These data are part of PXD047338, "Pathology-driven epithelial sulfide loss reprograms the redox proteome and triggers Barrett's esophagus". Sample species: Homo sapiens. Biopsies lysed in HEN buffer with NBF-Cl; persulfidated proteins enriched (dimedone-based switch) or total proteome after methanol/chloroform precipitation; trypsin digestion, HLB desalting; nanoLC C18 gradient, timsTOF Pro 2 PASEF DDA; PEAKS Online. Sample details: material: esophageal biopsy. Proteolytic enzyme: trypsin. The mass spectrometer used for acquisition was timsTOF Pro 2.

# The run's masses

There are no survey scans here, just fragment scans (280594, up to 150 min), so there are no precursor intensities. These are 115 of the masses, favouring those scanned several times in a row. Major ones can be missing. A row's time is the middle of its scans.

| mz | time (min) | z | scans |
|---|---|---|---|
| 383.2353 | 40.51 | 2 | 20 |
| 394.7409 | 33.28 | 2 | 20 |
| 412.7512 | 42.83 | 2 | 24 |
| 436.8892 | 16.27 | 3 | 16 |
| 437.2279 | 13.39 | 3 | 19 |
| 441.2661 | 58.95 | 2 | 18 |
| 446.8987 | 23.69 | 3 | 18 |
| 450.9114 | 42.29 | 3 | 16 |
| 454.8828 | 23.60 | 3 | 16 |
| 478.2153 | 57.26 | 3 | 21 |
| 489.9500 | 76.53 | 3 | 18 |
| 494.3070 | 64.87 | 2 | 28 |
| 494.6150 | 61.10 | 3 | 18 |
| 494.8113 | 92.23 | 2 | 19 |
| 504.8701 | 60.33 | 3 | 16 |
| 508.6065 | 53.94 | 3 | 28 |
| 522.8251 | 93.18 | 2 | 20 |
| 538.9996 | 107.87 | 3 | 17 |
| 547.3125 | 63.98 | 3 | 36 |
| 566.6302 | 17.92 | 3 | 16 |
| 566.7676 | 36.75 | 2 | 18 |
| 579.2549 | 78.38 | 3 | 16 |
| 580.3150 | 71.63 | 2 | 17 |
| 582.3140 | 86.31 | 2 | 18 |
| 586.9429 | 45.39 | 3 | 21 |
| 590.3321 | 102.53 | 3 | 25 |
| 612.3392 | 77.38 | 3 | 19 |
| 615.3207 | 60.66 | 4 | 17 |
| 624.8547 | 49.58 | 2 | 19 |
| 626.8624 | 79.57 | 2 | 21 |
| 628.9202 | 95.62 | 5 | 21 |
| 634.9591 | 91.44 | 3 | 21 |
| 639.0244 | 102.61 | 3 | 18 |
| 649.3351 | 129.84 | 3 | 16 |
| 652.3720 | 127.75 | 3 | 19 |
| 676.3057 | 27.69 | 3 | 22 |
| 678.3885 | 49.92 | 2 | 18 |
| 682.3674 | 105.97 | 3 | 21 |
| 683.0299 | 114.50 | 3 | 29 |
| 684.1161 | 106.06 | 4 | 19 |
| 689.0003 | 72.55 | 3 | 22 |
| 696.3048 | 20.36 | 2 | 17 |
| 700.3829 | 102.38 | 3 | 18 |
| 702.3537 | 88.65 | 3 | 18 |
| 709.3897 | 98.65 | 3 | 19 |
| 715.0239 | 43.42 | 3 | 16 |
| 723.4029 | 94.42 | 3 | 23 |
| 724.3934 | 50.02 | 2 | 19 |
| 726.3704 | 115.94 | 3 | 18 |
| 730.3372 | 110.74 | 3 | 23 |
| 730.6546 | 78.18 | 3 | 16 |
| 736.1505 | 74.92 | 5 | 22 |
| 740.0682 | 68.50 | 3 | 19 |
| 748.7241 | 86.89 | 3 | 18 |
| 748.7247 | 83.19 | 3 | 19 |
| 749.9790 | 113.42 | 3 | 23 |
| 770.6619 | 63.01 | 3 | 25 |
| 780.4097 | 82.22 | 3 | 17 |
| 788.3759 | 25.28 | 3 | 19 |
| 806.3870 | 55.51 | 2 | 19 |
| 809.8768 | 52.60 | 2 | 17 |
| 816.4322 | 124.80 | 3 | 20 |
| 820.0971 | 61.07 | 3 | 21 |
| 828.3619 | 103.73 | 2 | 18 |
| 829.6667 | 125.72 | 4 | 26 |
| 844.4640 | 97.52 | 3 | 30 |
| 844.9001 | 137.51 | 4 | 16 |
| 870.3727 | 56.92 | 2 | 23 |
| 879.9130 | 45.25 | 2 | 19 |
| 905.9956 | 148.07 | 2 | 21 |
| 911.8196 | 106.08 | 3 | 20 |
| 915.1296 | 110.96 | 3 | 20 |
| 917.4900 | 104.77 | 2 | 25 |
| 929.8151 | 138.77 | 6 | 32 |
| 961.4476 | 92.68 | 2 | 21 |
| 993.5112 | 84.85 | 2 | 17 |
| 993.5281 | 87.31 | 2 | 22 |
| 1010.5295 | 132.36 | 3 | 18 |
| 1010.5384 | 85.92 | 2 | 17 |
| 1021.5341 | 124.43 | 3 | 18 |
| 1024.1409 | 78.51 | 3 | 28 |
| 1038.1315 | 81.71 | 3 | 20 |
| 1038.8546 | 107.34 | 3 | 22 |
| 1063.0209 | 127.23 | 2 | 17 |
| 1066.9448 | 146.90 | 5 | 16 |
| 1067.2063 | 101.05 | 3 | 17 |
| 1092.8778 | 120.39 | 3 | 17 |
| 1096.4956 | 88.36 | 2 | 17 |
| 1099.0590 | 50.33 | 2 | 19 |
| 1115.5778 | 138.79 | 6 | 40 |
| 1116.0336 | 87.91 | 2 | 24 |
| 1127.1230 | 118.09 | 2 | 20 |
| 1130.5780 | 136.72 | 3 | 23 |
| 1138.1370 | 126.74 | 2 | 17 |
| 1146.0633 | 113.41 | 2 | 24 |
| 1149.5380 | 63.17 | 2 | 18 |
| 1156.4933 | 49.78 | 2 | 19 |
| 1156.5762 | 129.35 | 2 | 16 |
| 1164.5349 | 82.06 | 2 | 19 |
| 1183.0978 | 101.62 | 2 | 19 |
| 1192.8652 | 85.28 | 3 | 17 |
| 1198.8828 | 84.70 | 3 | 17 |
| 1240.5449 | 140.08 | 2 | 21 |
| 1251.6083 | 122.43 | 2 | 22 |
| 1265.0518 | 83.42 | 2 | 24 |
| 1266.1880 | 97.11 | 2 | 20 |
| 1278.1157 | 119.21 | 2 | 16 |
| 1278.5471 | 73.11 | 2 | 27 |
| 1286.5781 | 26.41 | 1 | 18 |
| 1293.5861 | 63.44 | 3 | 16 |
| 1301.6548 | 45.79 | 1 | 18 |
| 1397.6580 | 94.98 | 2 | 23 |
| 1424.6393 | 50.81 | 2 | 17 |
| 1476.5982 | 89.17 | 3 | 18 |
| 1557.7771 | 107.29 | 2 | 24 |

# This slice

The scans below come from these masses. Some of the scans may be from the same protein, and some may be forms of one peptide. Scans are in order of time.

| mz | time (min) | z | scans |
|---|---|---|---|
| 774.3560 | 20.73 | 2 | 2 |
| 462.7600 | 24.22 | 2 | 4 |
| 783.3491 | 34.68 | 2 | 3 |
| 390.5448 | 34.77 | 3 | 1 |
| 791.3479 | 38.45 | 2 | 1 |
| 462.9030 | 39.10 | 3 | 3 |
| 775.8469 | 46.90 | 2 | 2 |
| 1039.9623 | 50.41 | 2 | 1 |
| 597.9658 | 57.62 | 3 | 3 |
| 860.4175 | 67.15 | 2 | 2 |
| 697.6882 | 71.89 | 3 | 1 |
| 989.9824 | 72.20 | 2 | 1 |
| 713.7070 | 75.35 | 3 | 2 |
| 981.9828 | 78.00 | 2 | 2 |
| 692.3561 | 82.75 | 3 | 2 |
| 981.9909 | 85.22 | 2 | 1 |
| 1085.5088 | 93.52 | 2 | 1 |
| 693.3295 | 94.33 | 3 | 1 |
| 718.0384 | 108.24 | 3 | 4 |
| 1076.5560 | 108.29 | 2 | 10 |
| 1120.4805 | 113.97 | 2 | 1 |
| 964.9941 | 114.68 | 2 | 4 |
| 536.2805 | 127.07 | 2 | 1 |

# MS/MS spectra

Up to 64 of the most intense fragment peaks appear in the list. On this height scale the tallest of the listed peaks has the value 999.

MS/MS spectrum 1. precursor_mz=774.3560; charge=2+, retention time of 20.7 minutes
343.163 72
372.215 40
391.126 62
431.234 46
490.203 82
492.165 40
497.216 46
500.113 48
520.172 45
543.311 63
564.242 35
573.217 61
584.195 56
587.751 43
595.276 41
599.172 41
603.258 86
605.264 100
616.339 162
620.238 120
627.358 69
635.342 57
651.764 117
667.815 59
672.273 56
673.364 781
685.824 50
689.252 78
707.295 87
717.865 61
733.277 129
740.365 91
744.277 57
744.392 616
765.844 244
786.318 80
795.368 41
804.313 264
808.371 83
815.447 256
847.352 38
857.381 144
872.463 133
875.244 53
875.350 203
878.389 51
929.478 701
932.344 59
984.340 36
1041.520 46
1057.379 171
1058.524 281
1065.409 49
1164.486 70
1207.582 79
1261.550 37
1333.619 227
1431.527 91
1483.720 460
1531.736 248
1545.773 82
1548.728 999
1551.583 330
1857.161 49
Labelled peaks: y6 616.339; y7 +G 673.364; y8 +A 744.392; y9 +A 815.447; y10 +G 872.463; y11 +G 929.478; y12 +E 1058.524; y14 +QM[Oxidation] 1333.619; b3 +VDQ 343.163; b4 +M[Oxidation] 490.203; b7 +EGG 733.277; b8 +A 804.313; b9 +A 875.350; b8-H2O 786.318; precursor-NH3 2+ 765.844; int. DQM[Oxidation] 391.126; int. DQM[Oxidation]E 520.172
Candidates:
  VDQM[Oxidation]EGGAAGPSASVR (secure)
Source protein: SUN domain-containing protein 1 (SUN1, O94901)

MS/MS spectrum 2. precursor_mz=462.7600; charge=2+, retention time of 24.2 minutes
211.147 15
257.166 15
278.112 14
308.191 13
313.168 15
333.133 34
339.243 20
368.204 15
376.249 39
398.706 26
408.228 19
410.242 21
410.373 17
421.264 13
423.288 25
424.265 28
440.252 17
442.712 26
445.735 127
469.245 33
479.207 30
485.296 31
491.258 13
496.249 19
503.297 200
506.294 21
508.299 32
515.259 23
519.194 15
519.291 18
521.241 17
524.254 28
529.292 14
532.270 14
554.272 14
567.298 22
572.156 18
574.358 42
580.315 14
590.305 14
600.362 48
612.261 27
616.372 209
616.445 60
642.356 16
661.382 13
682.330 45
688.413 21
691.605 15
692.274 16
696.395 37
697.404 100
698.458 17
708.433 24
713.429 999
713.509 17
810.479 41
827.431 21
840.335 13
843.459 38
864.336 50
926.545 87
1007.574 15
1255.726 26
Labelled peaks: y4 503.297; y5 +I 616.372; y6 +P 713.429; y7 +P 810.479; y6-NH3 696.395; int. PIQT 440.252
Candidates:
  NPPIQTVR (probable)
Source protein: Desmocollin-2 (DSC2, Q02487)

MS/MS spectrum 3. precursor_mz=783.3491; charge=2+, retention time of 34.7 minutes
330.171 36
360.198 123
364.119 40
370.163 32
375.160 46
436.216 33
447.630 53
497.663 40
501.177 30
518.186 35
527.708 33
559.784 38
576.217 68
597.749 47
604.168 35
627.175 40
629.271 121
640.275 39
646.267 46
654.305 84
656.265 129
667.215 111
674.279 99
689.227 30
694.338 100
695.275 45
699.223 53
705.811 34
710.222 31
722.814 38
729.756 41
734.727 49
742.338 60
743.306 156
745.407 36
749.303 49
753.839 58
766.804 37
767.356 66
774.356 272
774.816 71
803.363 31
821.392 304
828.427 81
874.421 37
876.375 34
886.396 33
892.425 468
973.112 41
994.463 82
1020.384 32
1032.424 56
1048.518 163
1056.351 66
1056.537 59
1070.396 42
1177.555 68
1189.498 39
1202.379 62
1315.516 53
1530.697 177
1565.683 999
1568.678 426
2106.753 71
Labelled peaks: y3 +GQR 360.198; y7 821.392; y8 +A 892.425; y10 +GV 1048.518; y11 +E 1177.555; b4 518.186; b6 +GV 674.279; y8-CH4SO 828.427; y8-H2O 874.421; b6-H2O 656.265
Candidates:
  GW[Oxidation]EEGVAQM[Oxidation]SVGQR (uncertain)
Source protein: Peptidyl-prolyl cis-trans isomerase FKBP1A (FKBP1A, P62942), if the peptide is right

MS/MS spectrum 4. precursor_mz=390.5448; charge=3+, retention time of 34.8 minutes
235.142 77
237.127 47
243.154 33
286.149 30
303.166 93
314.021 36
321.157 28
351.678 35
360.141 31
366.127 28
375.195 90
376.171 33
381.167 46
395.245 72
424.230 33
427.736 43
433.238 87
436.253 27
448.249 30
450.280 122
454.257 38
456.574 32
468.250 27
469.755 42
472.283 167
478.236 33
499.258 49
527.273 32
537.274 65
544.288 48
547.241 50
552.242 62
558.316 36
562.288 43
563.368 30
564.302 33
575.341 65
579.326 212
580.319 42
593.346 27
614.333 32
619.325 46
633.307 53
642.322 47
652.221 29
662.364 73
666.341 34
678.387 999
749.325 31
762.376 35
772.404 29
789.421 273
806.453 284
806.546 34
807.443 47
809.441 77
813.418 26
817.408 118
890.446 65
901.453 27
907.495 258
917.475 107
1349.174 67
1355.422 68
Labelled peaks: y3 +FKR 450.280; y4 +E 579.326; y5 +V 678.387; y6 +Q 806.453; y7 +T 907.495; y7 2+ 454.257; y4-NH3 562.288; y6-NH3 789.421; y8-NH3 2+ 527.273; a2 235.142
Candidates:
  VYTQVEFKR (secure)
Source protein: Large ribosomal subunit protein mL40 (MRPL40, Q9NQ50)

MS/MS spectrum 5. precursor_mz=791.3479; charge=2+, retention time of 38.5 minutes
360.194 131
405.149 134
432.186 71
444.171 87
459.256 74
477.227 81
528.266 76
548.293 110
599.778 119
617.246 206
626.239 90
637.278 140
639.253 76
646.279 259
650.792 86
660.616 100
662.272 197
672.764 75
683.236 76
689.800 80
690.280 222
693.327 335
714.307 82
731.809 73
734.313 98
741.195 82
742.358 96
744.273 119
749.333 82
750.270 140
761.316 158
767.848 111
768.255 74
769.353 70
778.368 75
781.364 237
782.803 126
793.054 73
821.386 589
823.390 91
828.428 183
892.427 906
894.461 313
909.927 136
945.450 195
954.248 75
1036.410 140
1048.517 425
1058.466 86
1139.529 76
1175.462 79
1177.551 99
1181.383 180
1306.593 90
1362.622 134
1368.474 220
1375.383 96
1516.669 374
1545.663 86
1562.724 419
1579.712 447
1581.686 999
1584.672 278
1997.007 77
Labelled peaks: y3 +GQR 360.194; y4 +V 459.256; y6 +M[Oxidation]S 693.327; y7 +Q 821.386; y8 +A 892.427; y10 +GV 1048.517; y11 +E 1177.551; y12 +E 1306.593; b6 690.280; b7 +A 761.316; b9 +QM[Oxidation] 1036.410; y8-CH4SO 828.428; a6 662.272; precursor 1581.686
Candidates:
  GW[Dioxidation]EEGVAQM[Oxidation]SVGQR (probable)
Source protein: Peptidyl-prolyl cis-trans isomerase FKBP1A (FKBP1A, P62942)

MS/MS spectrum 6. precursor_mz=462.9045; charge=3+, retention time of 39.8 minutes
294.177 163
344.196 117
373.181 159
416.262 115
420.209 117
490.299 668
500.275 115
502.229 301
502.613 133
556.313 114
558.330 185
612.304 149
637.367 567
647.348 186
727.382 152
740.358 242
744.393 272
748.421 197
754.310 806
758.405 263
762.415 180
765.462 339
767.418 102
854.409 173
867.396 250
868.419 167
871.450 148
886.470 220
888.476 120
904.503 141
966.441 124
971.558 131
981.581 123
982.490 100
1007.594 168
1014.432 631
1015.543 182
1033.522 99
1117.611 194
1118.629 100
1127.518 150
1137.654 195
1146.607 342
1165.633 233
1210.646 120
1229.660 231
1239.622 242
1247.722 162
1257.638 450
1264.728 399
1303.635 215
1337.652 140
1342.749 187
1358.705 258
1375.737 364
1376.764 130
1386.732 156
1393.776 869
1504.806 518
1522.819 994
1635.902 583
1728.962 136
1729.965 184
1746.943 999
Labelled peaks: y6 748.421; b3 +RTD 373.181; b4 +E 502.229; b6 +HD 754.310; b7 +L 867.396; b8 +M[Oxidation] 1014.432; b9 +L 1127.518
Candidates:
  RTDEHDLM[Oxidation]LLK (probable)
Source protein: Kallikrein-10 (KLK10, O43240)

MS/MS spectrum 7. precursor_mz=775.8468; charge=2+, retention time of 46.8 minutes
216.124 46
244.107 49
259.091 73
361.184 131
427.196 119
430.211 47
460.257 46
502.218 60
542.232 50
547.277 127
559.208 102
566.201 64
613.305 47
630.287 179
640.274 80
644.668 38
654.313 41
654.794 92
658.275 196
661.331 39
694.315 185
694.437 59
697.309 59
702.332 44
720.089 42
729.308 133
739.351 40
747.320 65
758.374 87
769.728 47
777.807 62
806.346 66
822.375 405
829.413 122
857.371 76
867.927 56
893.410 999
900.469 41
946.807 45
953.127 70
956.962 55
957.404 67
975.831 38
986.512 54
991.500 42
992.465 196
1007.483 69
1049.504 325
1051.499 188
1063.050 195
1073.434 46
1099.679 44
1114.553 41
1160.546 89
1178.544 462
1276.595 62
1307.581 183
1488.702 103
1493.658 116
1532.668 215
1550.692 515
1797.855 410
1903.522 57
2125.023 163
Labelled peaks: y3 +GQ[Deamidated]R 361.184; y4 +V 460.257; y5 +S 547.277; y6 +M[Oxidation] 694.315; y7 +Q 822.375; y8 +A 893.410; y9 +V 992.465; y10 +G 1049.504; y11 +E 1178.544; y12 +E 1307.581; y13 +W 1493.658; y13 2+ 747.320; b2 +GW 244.107; b5 +EEG 559.208; b6 +V 658.275; b7 +A 729.308; b8 +Q 857.371; y7-CH4SO 758.374; y8-CH4SO 829.413; y11-H2O 1160.546; b6-H2O 640.274; b10-H2O 1073.434; a6 630.287; int. EE 259.091
Candidates:
  GWEEGVAQM[Oxidation]SVGQ[Deamidated]R (probable)
Source protein: Peptidyl-prolyl cis-trans isomerase FKBP1A (FKBP1A, P62942)

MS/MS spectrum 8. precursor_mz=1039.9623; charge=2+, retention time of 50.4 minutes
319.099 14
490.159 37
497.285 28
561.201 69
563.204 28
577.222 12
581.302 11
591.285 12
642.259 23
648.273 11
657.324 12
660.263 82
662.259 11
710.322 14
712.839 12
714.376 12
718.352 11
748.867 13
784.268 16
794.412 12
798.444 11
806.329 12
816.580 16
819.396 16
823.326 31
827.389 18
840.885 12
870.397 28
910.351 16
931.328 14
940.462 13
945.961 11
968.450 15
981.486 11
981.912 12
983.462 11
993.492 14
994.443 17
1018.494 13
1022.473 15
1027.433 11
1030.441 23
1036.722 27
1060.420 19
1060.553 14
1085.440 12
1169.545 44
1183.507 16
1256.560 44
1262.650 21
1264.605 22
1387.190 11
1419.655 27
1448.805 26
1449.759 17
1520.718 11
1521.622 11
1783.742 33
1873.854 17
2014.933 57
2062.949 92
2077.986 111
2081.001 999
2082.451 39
Labelled peaks: y5 497.285; y8 +EED 870.397; y11 +PTT 1169.545; y12 +S 1256.560; y13 +Y 1419.655; y13 2+ 710.322; b2 +[Acetyl]-M[Oxidation]E 319.099; b4 +NG 490.159; b5 +A 561.201; b6 +V 660.263; b7 +Y 823.326; b8 +S 910.351; b6-H2O 642.259
Candidates:
  [Acetyl]-M[Oxidation]ENGAVYSPTTEEDPGPAR (probable)
Source protein: CKLF-like MARVEL transmembrane domain-containing protein 6 (CMTM6, Q9NX76)

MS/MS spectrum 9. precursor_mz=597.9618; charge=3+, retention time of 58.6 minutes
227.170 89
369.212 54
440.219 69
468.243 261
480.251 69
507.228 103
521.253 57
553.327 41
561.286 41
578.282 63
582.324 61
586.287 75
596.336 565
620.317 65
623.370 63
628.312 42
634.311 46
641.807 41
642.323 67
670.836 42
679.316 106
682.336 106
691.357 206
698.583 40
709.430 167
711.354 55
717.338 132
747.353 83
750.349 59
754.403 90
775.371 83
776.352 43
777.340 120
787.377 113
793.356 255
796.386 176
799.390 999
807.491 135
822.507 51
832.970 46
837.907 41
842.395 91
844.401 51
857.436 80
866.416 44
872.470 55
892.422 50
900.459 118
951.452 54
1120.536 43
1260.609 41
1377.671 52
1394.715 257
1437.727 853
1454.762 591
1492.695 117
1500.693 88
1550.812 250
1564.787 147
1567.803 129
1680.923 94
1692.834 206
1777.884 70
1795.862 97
Labelled peaks: y3 +NW[Dioxidation]R 507.228; y5 +TA 679.316; y6 +N 793.356; y7 +V 892.422; y9 +DL 1120.536; y11 2+ +DK 682.336; y12 +E 1492.695; y13 2+ +V 796.386; y14 +T 1692.834; b7 787.377; b8 +L 900.459; y14-H2O 2+ 837.907; b13-H2O 2+ 691.357; a8 872.470
Candidates:
  VTVEDKDLVNTANW[Dioxidation]R (probable)
Source protein: Desmocollin-2 (DSC2, Q02487)

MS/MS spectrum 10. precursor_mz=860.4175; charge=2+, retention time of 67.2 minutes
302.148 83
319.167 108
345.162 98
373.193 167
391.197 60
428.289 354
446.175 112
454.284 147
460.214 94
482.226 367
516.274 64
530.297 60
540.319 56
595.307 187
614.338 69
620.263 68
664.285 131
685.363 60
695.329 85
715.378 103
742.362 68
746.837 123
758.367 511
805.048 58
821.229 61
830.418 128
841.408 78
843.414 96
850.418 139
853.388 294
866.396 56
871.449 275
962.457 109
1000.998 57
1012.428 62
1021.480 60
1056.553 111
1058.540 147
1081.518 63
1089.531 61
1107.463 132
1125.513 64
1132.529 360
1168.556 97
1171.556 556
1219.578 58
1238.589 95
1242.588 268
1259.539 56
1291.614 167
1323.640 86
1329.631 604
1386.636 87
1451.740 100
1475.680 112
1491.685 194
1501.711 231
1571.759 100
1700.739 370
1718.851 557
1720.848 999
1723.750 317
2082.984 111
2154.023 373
Labelled peaks: y3 +DGK 319.167; y4 +Y 482.226; y5 +I 595.307; y6 +Y 758.367; y7 +I 871.449; y9 +GQ 1056.553; y10 +D 1171.556; y11 +A 1242.588; y12 +S 1329.631; y14 +TA 1501.711; b4 391.197; b7 +SAD 664.285; b10 +GQI 962.457; b11 +Y 1125.513; b12 +I 1238.589; y14-H2O 2+ 742.362; b3-H2O 302.148; b4-H2O 373.193; b5-H2O 460.214
Candidates:
  FATASADGQIYIYDGK (secure)
Source protein: WD repeat-containing protein 1 (WDR1, O75083)

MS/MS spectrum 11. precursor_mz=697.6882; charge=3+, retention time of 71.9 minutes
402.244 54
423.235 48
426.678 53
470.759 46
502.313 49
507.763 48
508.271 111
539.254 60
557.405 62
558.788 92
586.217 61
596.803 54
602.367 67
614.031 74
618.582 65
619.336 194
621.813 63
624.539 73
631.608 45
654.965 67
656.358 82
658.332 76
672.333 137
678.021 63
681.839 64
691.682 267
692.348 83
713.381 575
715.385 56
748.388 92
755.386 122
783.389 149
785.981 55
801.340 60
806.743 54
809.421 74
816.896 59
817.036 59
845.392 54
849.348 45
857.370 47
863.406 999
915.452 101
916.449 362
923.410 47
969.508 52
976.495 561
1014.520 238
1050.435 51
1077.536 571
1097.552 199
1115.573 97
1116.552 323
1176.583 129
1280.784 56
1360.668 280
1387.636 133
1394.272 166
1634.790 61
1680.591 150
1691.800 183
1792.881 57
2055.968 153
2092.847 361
Labelled peaks: y6 619.336; y7 +E 748.388; y8 +D 863.406; y9 +I 976.495; y10 +T 1077.536; b6 656.358; b7 +G 713.381; b8 +W[Oxidation] 915.452; b9 +V 1014.520; b9 2+ 507.763; b10 +T 1115.573; b12 2+ +ID 672.333; b17 2+ 916.449; y8-H2O 845.392; y12-H2O 1360.668; b10-H2O 1097.552; precursor-H2O 3+ 691.682
Candidates:
  KLTDPTGW[Oxidation]VTIDENTGSIK (favoured)
Source protein: Desmocollin-2 (DSC2, Q02487), if the peptide is right

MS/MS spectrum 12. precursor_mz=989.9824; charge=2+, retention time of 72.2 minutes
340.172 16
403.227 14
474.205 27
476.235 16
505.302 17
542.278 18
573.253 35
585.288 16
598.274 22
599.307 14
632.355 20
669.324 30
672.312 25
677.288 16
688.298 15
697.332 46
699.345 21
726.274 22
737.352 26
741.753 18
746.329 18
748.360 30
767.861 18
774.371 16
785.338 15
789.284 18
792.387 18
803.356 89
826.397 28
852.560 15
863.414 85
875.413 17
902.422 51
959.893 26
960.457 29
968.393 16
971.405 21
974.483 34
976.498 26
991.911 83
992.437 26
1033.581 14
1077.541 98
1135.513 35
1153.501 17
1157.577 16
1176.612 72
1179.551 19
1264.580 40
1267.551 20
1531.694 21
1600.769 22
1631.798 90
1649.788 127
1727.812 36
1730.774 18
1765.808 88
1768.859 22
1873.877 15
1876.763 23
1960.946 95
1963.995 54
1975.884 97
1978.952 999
Labelled peaks: y5 505.302; y8 +DEN 863.414; y9 +I 976.498; y10 +T 1077.541; y11 +V 1176.612; y15 1649.788; b6 585.288; b7 +W[Dioxidation] 803.356; b8 +V 902.422; y14-H2O 2+ 767.861; y15-H2O 1631.798; b7-H2O 785.338; precursor 1978.952
Candidates:
  LTDPTGW[Dioxidation]VTIDENTGSIK (uncertain)
Source protein: Desmocollin-2 (DSC2, Q02487), if the peptide is right

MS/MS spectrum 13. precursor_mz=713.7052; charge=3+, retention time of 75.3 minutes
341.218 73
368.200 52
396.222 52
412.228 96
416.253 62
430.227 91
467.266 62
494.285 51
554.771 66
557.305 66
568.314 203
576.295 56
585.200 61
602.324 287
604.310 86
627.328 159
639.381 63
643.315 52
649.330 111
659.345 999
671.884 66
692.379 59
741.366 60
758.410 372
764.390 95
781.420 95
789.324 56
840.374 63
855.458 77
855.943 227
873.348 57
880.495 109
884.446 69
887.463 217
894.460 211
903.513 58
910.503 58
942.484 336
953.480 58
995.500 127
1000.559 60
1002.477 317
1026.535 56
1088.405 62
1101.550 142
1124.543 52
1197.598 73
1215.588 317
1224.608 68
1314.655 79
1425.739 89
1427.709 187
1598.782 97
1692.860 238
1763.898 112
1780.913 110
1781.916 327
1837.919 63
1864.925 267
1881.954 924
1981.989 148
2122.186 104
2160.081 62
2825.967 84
Labelled peaks: y16 1881.954; b16 1780.913; y11-NH3 2+ 659.345; y16-NH3 1864.925; b16-NH3 1763.898
Candidates:
  IGSTIFGERDYSKKPTPDK (outside chance)
Source protein: Pyridoxal phosphate homeostasis protein (PLPBP, O94903), if the peptide is right

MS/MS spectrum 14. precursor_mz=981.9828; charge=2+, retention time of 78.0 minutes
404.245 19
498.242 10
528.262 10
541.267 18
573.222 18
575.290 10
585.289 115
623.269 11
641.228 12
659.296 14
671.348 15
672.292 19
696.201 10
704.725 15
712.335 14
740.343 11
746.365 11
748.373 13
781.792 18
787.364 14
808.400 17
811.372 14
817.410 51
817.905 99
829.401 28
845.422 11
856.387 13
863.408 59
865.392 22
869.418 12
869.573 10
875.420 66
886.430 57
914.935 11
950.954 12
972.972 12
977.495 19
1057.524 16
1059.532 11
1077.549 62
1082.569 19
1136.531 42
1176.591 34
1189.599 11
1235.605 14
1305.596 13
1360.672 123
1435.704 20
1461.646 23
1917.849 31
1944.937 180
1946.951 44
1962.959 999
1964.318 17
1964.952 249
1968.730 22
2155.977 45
Labelled peaks: y4 404.245; y7 +ENT 748.373; y8 +D 863.408; y10 +TI 1077.549; y11 +V 1176.591; y13 +GW[Oxidation] 1435.704; y15 2+ +PT 817.410; b5 528.262; b6 +G 585.289; b7 +W[Oxidation] 787.364; b8 +V 886.430; y10-H2O 1059.532; y12-H2O 1360.672; y15-H2O 2+ 808.400; b10-H2O 1082.569; precursor-H2O 2+ 972.972; precursor 1962.959; y15 2+ M+1 817.905
Candidates:
  LTDPTGW[Oxidation]VTIDENTGSIK (uncertain)
Source protein: Desmocollin-2 (DSC2, Q02487), if the peptide is right

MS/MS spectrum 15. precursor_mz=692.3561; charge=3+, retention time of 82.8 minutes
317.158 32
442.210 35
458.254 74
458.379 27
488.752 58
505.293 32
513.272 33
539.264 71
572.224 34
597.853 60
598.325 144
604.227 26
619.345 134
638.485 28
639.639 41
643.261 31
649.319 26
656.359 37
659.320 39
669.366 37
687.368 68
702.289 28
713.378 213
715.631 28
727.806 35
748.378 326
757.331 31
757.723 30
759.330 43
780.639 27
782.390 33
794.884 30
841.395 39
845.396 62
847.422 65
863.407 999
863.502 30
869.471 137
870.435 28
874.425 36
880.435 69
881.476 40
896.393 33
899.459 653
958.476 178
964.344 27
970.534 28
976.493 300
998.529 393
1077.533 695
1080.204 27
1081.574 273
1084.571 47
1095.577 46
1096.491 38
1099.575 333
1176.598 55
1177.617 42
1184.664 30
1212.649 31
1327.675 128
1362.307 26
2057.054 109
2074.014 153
Labelled peaks: y5 505.293; y6 +N 619.345; y7 +E 748.378; y8 +D 863.407; y9 +I 976.493; y9 2+ 488.752; y10 +T 1077.533; y10 2+ 539.264; y11 +V 1176.598; b4 458.254; b6 +PT 656.359; b7 +G 713.378; b8 +W 899.459; b9 +V 998.529; b10 +T 1099.575; b11 +I 1212.649; b12 +D 1327.675; y8-H2O 845.396; y9-H2O 958.476; b10-H2O 1081.574; b11-NH3 2+ 598.325; a9 970.534; a11 1184.664
Candidates:
  KLTDPTGWVTIDENTGSIK (secure)
Source protein: Desmocollin-2 (DSC2, Q02487)

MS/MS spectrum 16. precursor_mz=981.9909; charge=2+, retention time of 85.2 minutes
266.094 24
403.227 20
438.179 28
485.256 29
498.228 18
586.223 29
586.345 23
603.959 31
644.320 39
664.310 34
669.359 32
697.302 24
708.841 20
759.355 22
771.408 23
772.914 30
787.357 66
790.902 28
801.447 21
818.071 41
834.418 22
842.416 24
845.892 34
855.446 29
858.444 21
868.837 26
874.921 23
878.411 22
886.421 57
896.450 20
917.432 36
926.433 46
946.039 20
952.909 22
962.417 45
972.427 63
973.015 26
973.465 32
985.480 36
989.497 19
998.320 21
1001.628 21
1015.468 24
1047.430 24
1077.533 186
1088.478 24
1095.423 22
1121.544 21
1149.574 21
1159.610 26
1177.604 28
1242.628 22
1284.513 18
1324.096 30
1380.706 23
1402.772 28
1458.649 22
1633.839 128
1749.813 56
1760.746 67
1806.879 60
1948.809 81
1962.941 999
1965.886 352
Labelled peaks: y10 1077.533; y15 1633.839; y16 2+ +D 874.921; b7 787.357; b8 +V 886.421; b13 1458.649; precursor-NH3 2+ 973.465; precursor 1962.941
Candidates:
  LTDPTGW[Oxidation]VTIDENTGSIK (outside chance)
Source protein: Desmocollin-2 (DSC2, Q02487), if the peptide is right

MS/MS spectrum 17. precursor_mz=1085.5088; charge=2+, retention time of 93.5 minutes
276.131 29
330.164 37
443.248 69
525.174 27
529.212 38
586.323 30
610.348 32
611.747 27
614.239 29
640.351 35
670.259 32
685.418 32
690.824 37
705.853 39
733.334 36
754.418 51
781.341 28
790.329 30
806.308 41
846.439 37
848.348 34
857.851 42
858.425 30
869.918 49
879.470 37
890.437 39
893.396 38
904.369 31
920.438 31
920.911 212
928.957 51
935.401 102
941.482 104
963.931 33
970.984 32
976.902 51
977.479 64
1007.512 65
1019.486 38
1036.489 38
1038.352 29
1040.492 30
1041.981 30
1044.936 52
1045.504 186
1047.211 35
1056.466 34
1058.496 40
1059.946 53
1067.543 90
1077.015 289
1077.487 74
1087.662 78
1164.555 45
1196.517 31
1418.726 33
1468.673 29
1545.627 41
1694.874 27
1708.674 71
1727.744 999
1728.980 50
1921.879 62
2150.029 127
Labelled peaks: y8 935.401; y15 1727.744; y16 2+ +I 920.911; y18 2+ +EI 1041.981; b3 +SEI 330.164; b4 +I 443.248; b10 1164.555
Candidates:
  SEIIP[Oxidation]M[Oxidation]FSNLASDEQDSVR (outside chance)
Source protein: Serine/threonine-protein phosphatase 2A 65 kDa regulatory subunit A alpha isoform (PPP2R1A, P30153), if the peptide is right

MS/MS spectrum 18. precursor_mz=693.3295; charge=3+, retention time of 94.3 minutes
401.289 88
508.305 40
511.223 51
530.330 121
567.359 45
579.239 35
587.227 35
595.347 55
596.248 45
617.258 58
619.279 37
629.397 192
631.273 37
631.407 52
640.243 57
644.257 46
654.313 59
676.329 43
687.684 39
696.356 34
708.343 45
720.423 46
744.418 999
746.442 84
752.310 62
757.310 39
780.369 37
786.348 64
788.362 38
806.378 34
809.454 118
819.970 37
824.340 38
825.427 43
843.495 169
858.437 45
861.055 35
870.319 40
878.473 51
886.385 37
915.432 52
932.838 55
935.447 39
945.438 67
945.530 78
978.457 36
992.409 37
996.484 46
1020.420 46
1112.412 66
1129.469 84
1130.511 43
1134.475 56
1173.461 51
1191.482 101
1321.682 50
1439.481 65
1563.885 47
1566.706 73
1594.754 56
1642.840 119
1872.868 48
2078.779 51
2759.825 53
Labelled peaks: y3 +ILR 401.289; y4 +E 530.330; y5 +V 629.397; y6 +D 744.418; y7 +V 843.495; b9 1020.420; b10 +N 1134.475; y16-NH3 1872.868
Candidates:
  TSYVTSVEENTVDVEILR, carrying an aluminium ion in place of three protons (+23.958 Da) at an undetermined site (uncertain)
Source protein: Desmocollin-2 (DSC2, Q02487), if the peptide is right

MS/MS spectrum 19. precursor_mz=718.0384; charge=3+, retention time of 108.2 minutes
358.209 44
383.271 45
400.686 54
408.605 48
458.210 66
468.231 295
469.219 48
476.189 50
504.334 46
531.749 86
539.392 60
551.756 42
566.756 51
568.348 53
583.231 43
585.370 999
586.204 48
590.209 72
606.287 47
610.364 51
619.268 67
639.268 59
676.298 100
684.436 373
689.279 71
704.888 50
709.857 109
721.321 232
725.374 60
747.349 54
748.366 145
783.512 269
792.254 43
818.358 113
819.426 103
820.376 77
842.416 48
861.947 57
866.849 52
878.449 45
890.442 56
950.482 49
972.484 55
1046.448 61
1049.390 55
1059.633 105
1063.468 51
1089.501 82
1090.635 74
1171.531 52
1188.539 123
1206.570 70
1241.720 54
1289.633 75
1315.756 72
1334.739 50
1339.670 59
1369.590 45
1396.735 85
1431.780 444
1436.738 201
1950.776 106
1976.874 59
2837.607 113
Labelled peaks: y5 585.370; y6 +V 684.436; y7 +V 783.512; y10 +GSY 1090.635; y12 +PF 1334.739; y13 +P 1431.780; b5 606.287; b6 +D 721.321; b7 +P 818.358; b12 1369.590; y3-NH3 358.209; y5-NH3 568.348; b11-H2O 1188.539
Candidates:
  LSYQNDPPFGSYVVPITVR (probable)
Source protein: Desmocollin-2 (DSC2, Q02487)

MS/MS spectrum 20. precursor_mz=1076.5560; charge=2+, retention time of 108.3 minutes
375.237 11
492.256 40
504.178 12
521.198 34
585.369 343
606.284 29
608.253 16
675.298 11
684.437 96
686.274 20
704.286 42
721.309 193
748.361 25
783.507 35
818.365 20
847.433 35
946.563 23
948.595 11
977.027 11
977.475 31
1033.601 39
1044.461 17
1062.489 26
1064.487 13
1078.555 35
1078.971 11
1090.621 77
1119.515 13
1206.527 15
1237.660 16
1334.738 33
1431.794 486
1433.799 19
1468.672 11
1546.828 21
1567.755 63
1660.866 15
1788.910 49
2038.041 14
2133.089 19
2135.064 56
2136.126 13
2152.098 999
Same neutral mass as scan 19, at another charge and at about the same time. Shared peaks include scan 19's b6, b7, y5, y6, y7, y10, y12 and y13.
Labelled peaks: y3 +TVR 375.237; y5 +PI 585.369; y6 +V 684.437; y7 +V 783.507; y8 +Y 946.563; y9 +S 1033.601; y10 +G 1090.621; y12 +PF 1334.738; y13 +P 1431.794; y14 +D 1546.828; y15 +N 1660.866; y16 +Q 1788.910; b5 606.284; b6 +D 721.309; b7 +P 818.365; b9 +PF 1062.489; b10 +G 1119.515; b11 +S 1206.527; b13 +YV 1468.672; b14 +V 1567.755; b6-NH3 704.286; b9-H2O 1044.461; precursor 2152.098; int. YQND 521.198
Candidates:
  LSYQNDPPFGSYVVPITVR (secure)
Source protein: Desmocollin-2 (DSC2, Q02487)

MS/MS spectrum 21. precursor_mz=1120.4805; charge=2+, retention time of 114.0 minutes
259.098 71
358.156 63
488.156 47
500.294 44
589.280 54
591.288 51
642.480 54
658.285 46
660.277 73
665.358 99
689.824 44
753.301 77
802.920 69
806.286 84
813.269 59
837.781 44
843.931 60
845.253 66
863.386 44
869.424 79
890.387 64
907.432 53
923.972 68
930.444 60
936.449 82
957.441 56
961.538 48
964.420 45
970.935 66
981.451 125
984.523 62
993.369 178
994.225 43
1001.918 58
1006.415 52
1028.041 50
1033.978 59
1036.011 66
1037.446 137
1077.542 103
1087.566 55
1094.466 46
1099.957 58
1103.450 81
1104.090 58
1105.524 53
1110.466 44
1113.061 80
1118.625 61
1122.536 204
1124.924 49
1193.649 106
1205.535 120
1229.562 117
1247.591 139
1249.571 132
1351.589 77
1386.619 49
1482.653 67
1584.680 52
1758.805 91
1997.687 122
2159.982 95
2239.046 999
Labelled peaks: y5 660.277; y7 +TE 890.387; y8 +F 1037.446; y10 +PI 1247.591; b3 +IED 358.156; b8 993.369; y10-H2O 1229.562
Candidates:
  IEDENDNYPIFTEETYTF (favoured)
Source protein: Desmocollin-2 (DSC2, Q02487), if the peptide is right

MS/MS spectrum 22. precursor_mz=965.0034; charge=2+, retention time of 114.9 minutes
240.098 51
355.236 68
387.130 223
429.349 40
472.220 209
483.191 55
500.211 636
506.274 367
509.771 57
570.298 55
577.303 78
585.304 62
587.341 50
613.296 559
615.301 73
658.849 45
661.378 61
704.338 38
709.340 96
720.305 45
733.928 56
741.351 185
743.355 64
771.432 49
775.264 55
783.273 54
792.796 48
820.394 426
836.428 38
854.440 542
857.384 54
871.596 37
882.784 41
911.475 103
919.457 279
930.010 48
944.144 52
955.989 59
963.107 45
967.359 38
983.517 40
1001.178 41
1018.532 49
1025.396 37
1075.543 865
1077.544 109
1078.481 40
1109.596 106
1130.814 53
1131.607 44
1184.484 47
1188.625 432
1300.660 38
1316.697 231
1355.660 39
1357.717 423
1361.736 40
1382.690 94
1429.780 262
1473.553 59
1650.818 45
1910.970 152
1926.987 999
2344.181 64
Labelled peaks: y4 506.274; y5 +A 577.303; y7 +NE 820.394; y8 +V 919.457; y9 +V 1018.532; y9 2+ 509.771; y10 +G 1075.543; y11 +I 1188.625; y12 +Q 1316.697; y12 2+ 658.849; y13 +L 1429.780; b2 +[Gln->pyro-Glu]-QQ 240.098; b3 +M[Oxidation] 387.130; b4 +I 500.211; b5 +L 613.296; b6 +Q 741.351; b7 +I 854.440; b8 +G 911.475; b10 +VV 1109.596; b4-NH3 483.191; b7-H2O 836.428; b15-NH3 1650.818; a4 472.220; a5 585.304; precursor-H2O 2+ 955.989
Candidates:
  [Gln->pyro-Glu]-QQM[Oxidation]ILQIGVVNEAPFSR (secure)
Source protein: Desmocollin-2 (DSC2, Q02487)

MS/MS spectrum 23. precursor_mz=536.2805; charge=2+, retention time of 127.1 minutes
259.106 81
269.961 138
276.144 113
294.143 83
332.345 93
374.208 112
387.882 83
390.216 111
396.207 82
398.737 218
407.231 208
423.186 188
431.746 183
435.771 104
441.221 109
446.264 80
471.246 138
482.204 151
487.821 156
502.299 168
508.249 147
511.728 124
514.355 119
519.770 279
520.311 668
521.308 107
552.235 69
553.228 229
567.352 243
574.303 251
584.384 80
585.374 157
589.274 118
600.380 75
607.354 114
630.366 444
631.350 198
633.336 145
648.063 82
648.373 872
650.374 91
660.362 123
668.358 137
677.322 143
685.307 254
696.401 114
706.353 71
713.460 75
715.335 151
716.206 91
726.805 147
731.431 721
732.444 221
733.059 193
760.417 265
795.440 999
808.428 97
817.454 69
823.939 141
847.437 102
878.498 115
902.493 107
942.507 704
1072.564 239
Labelled peaks: y2 +M[Oxidation]K 294.143; y3 +L 407.231; y4 +L 520.311; y5 +Q 648.373; y6 +F 795.440; y7 +F 942.507; b4 552.235; y5-NH3 631.350; b2-H2O 259.106; int. LLM[Oxidation] 374.208; int. FQLL 502.299
Candidates:
  [Acetyl]-SFFQLLM[Oxidation]K (secure)
Source protein: Normal mucosa of esophagus-specific gene 1 protein (NMES1, Q9C002)

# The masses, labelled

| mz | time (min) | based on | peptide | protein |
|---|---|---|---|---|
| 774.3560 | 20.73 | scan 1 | VDQM[Oxidation]EGGAAGPSASVR | SUN1 |
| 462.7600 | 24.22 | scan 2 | NPPIQTVR | DSC2 |
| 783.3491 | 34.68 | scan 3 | GW[Oxidation]EEGVAQM[Oxidation]SVGQR (only a guess) | FKBP1A, if the peptide is right |
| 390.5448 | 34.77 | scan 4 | VYTQVEFKR | MRPL40 |
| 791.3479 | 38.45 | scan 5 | GW[Dioxidation]EEGVAQM[Oxidation]SVGQR | FKBP1A |
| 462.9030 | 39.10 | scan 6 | RTDEHDLM[Oxidation]LLK | KLK10 |
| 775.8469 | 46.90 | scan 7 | GWEEGVAQM[Oxidation]SVGQ[Deamidated]R | FKBP1A |
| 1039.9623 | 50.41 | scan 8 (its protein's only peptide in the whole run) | [Acetyl]-M[Oxidation]ENGAVYSPTTEEDPGPAR | CMTM6 (rests on one peptide) |
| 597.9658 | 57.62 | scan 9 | VTVEDKDLVNTANW[Dioxidation]R | DSC2 |
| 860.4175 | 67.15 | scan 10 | FATASADGQIYIYDGK | WDR1 |
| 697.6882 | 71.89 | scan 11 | KLTDPTGW[Oxidation]VTIDENTGSIK (uncertain) | DSC2, if the peptide is right |
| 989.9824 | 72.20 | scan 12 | LTDPTGW[Dioxidation]VTIDENTGSIK (only a guess) | DSC2, if the peptide is right |
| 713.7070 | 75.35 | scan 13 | IGSTIFGERDYSKKPTPDK (only a guess) | PLPBP, if the peptide is right |
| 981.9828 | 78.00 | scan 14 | LTDPTGW[Oxidation]VTIDENTGSIK (only a guess) | DSC2, if the peptide is right |
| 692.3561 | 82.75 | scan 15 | KLTDPTGWVTIDENTGSIK | DSC2 |
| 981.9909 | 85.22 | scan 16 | LTDPTGW[Oxidation]VTIDENTGSIK (only a guess) | DSC2, if the peptide is right |
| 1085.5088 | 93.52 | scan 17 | SEIIP[Oxidation]M[Oxidation]FSNLASDEQDSVR (only a guess) | PPP2R1A, if the peptide is right |
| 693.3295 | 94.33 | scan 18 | TSYVTSVEENTVDVEILR + an aluminium ion in place of three protons (+23.958 Da) (site open) (only a guess) | DSC2, if the peptide is right |
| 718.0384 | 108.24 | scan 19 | LSYQNDPPFGSYVVPITVR | DSC2 |
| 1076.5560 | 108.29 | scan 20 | LSYQNDPPFGSYVVPITVR | DSC2 |
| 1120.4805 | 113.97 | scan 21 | IEDENDNYPIFTEETYTF (uncertain) | DSC2, if the peptide is right |
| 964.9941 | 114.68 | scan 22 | [Gln->pyro-Glu]-QQM[Oxidation]ILQIGVVNEAPFSR | DSC2 |
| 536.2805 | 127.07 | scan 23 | [Acetyl]-SFFQLLM[Oxidation]K | NMES1 |

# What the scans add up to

- Scans 2, 9, 15, 19, 20 and 22: 5 peptides of Desmocollin-2 (DSC2, Q02487). These scans cover residues 376-390, 429-445, 472-479, 510-528 and 635-653 of its 901 residues. Scans 11, 12, 14, 16, 18 and 21 may belong here too.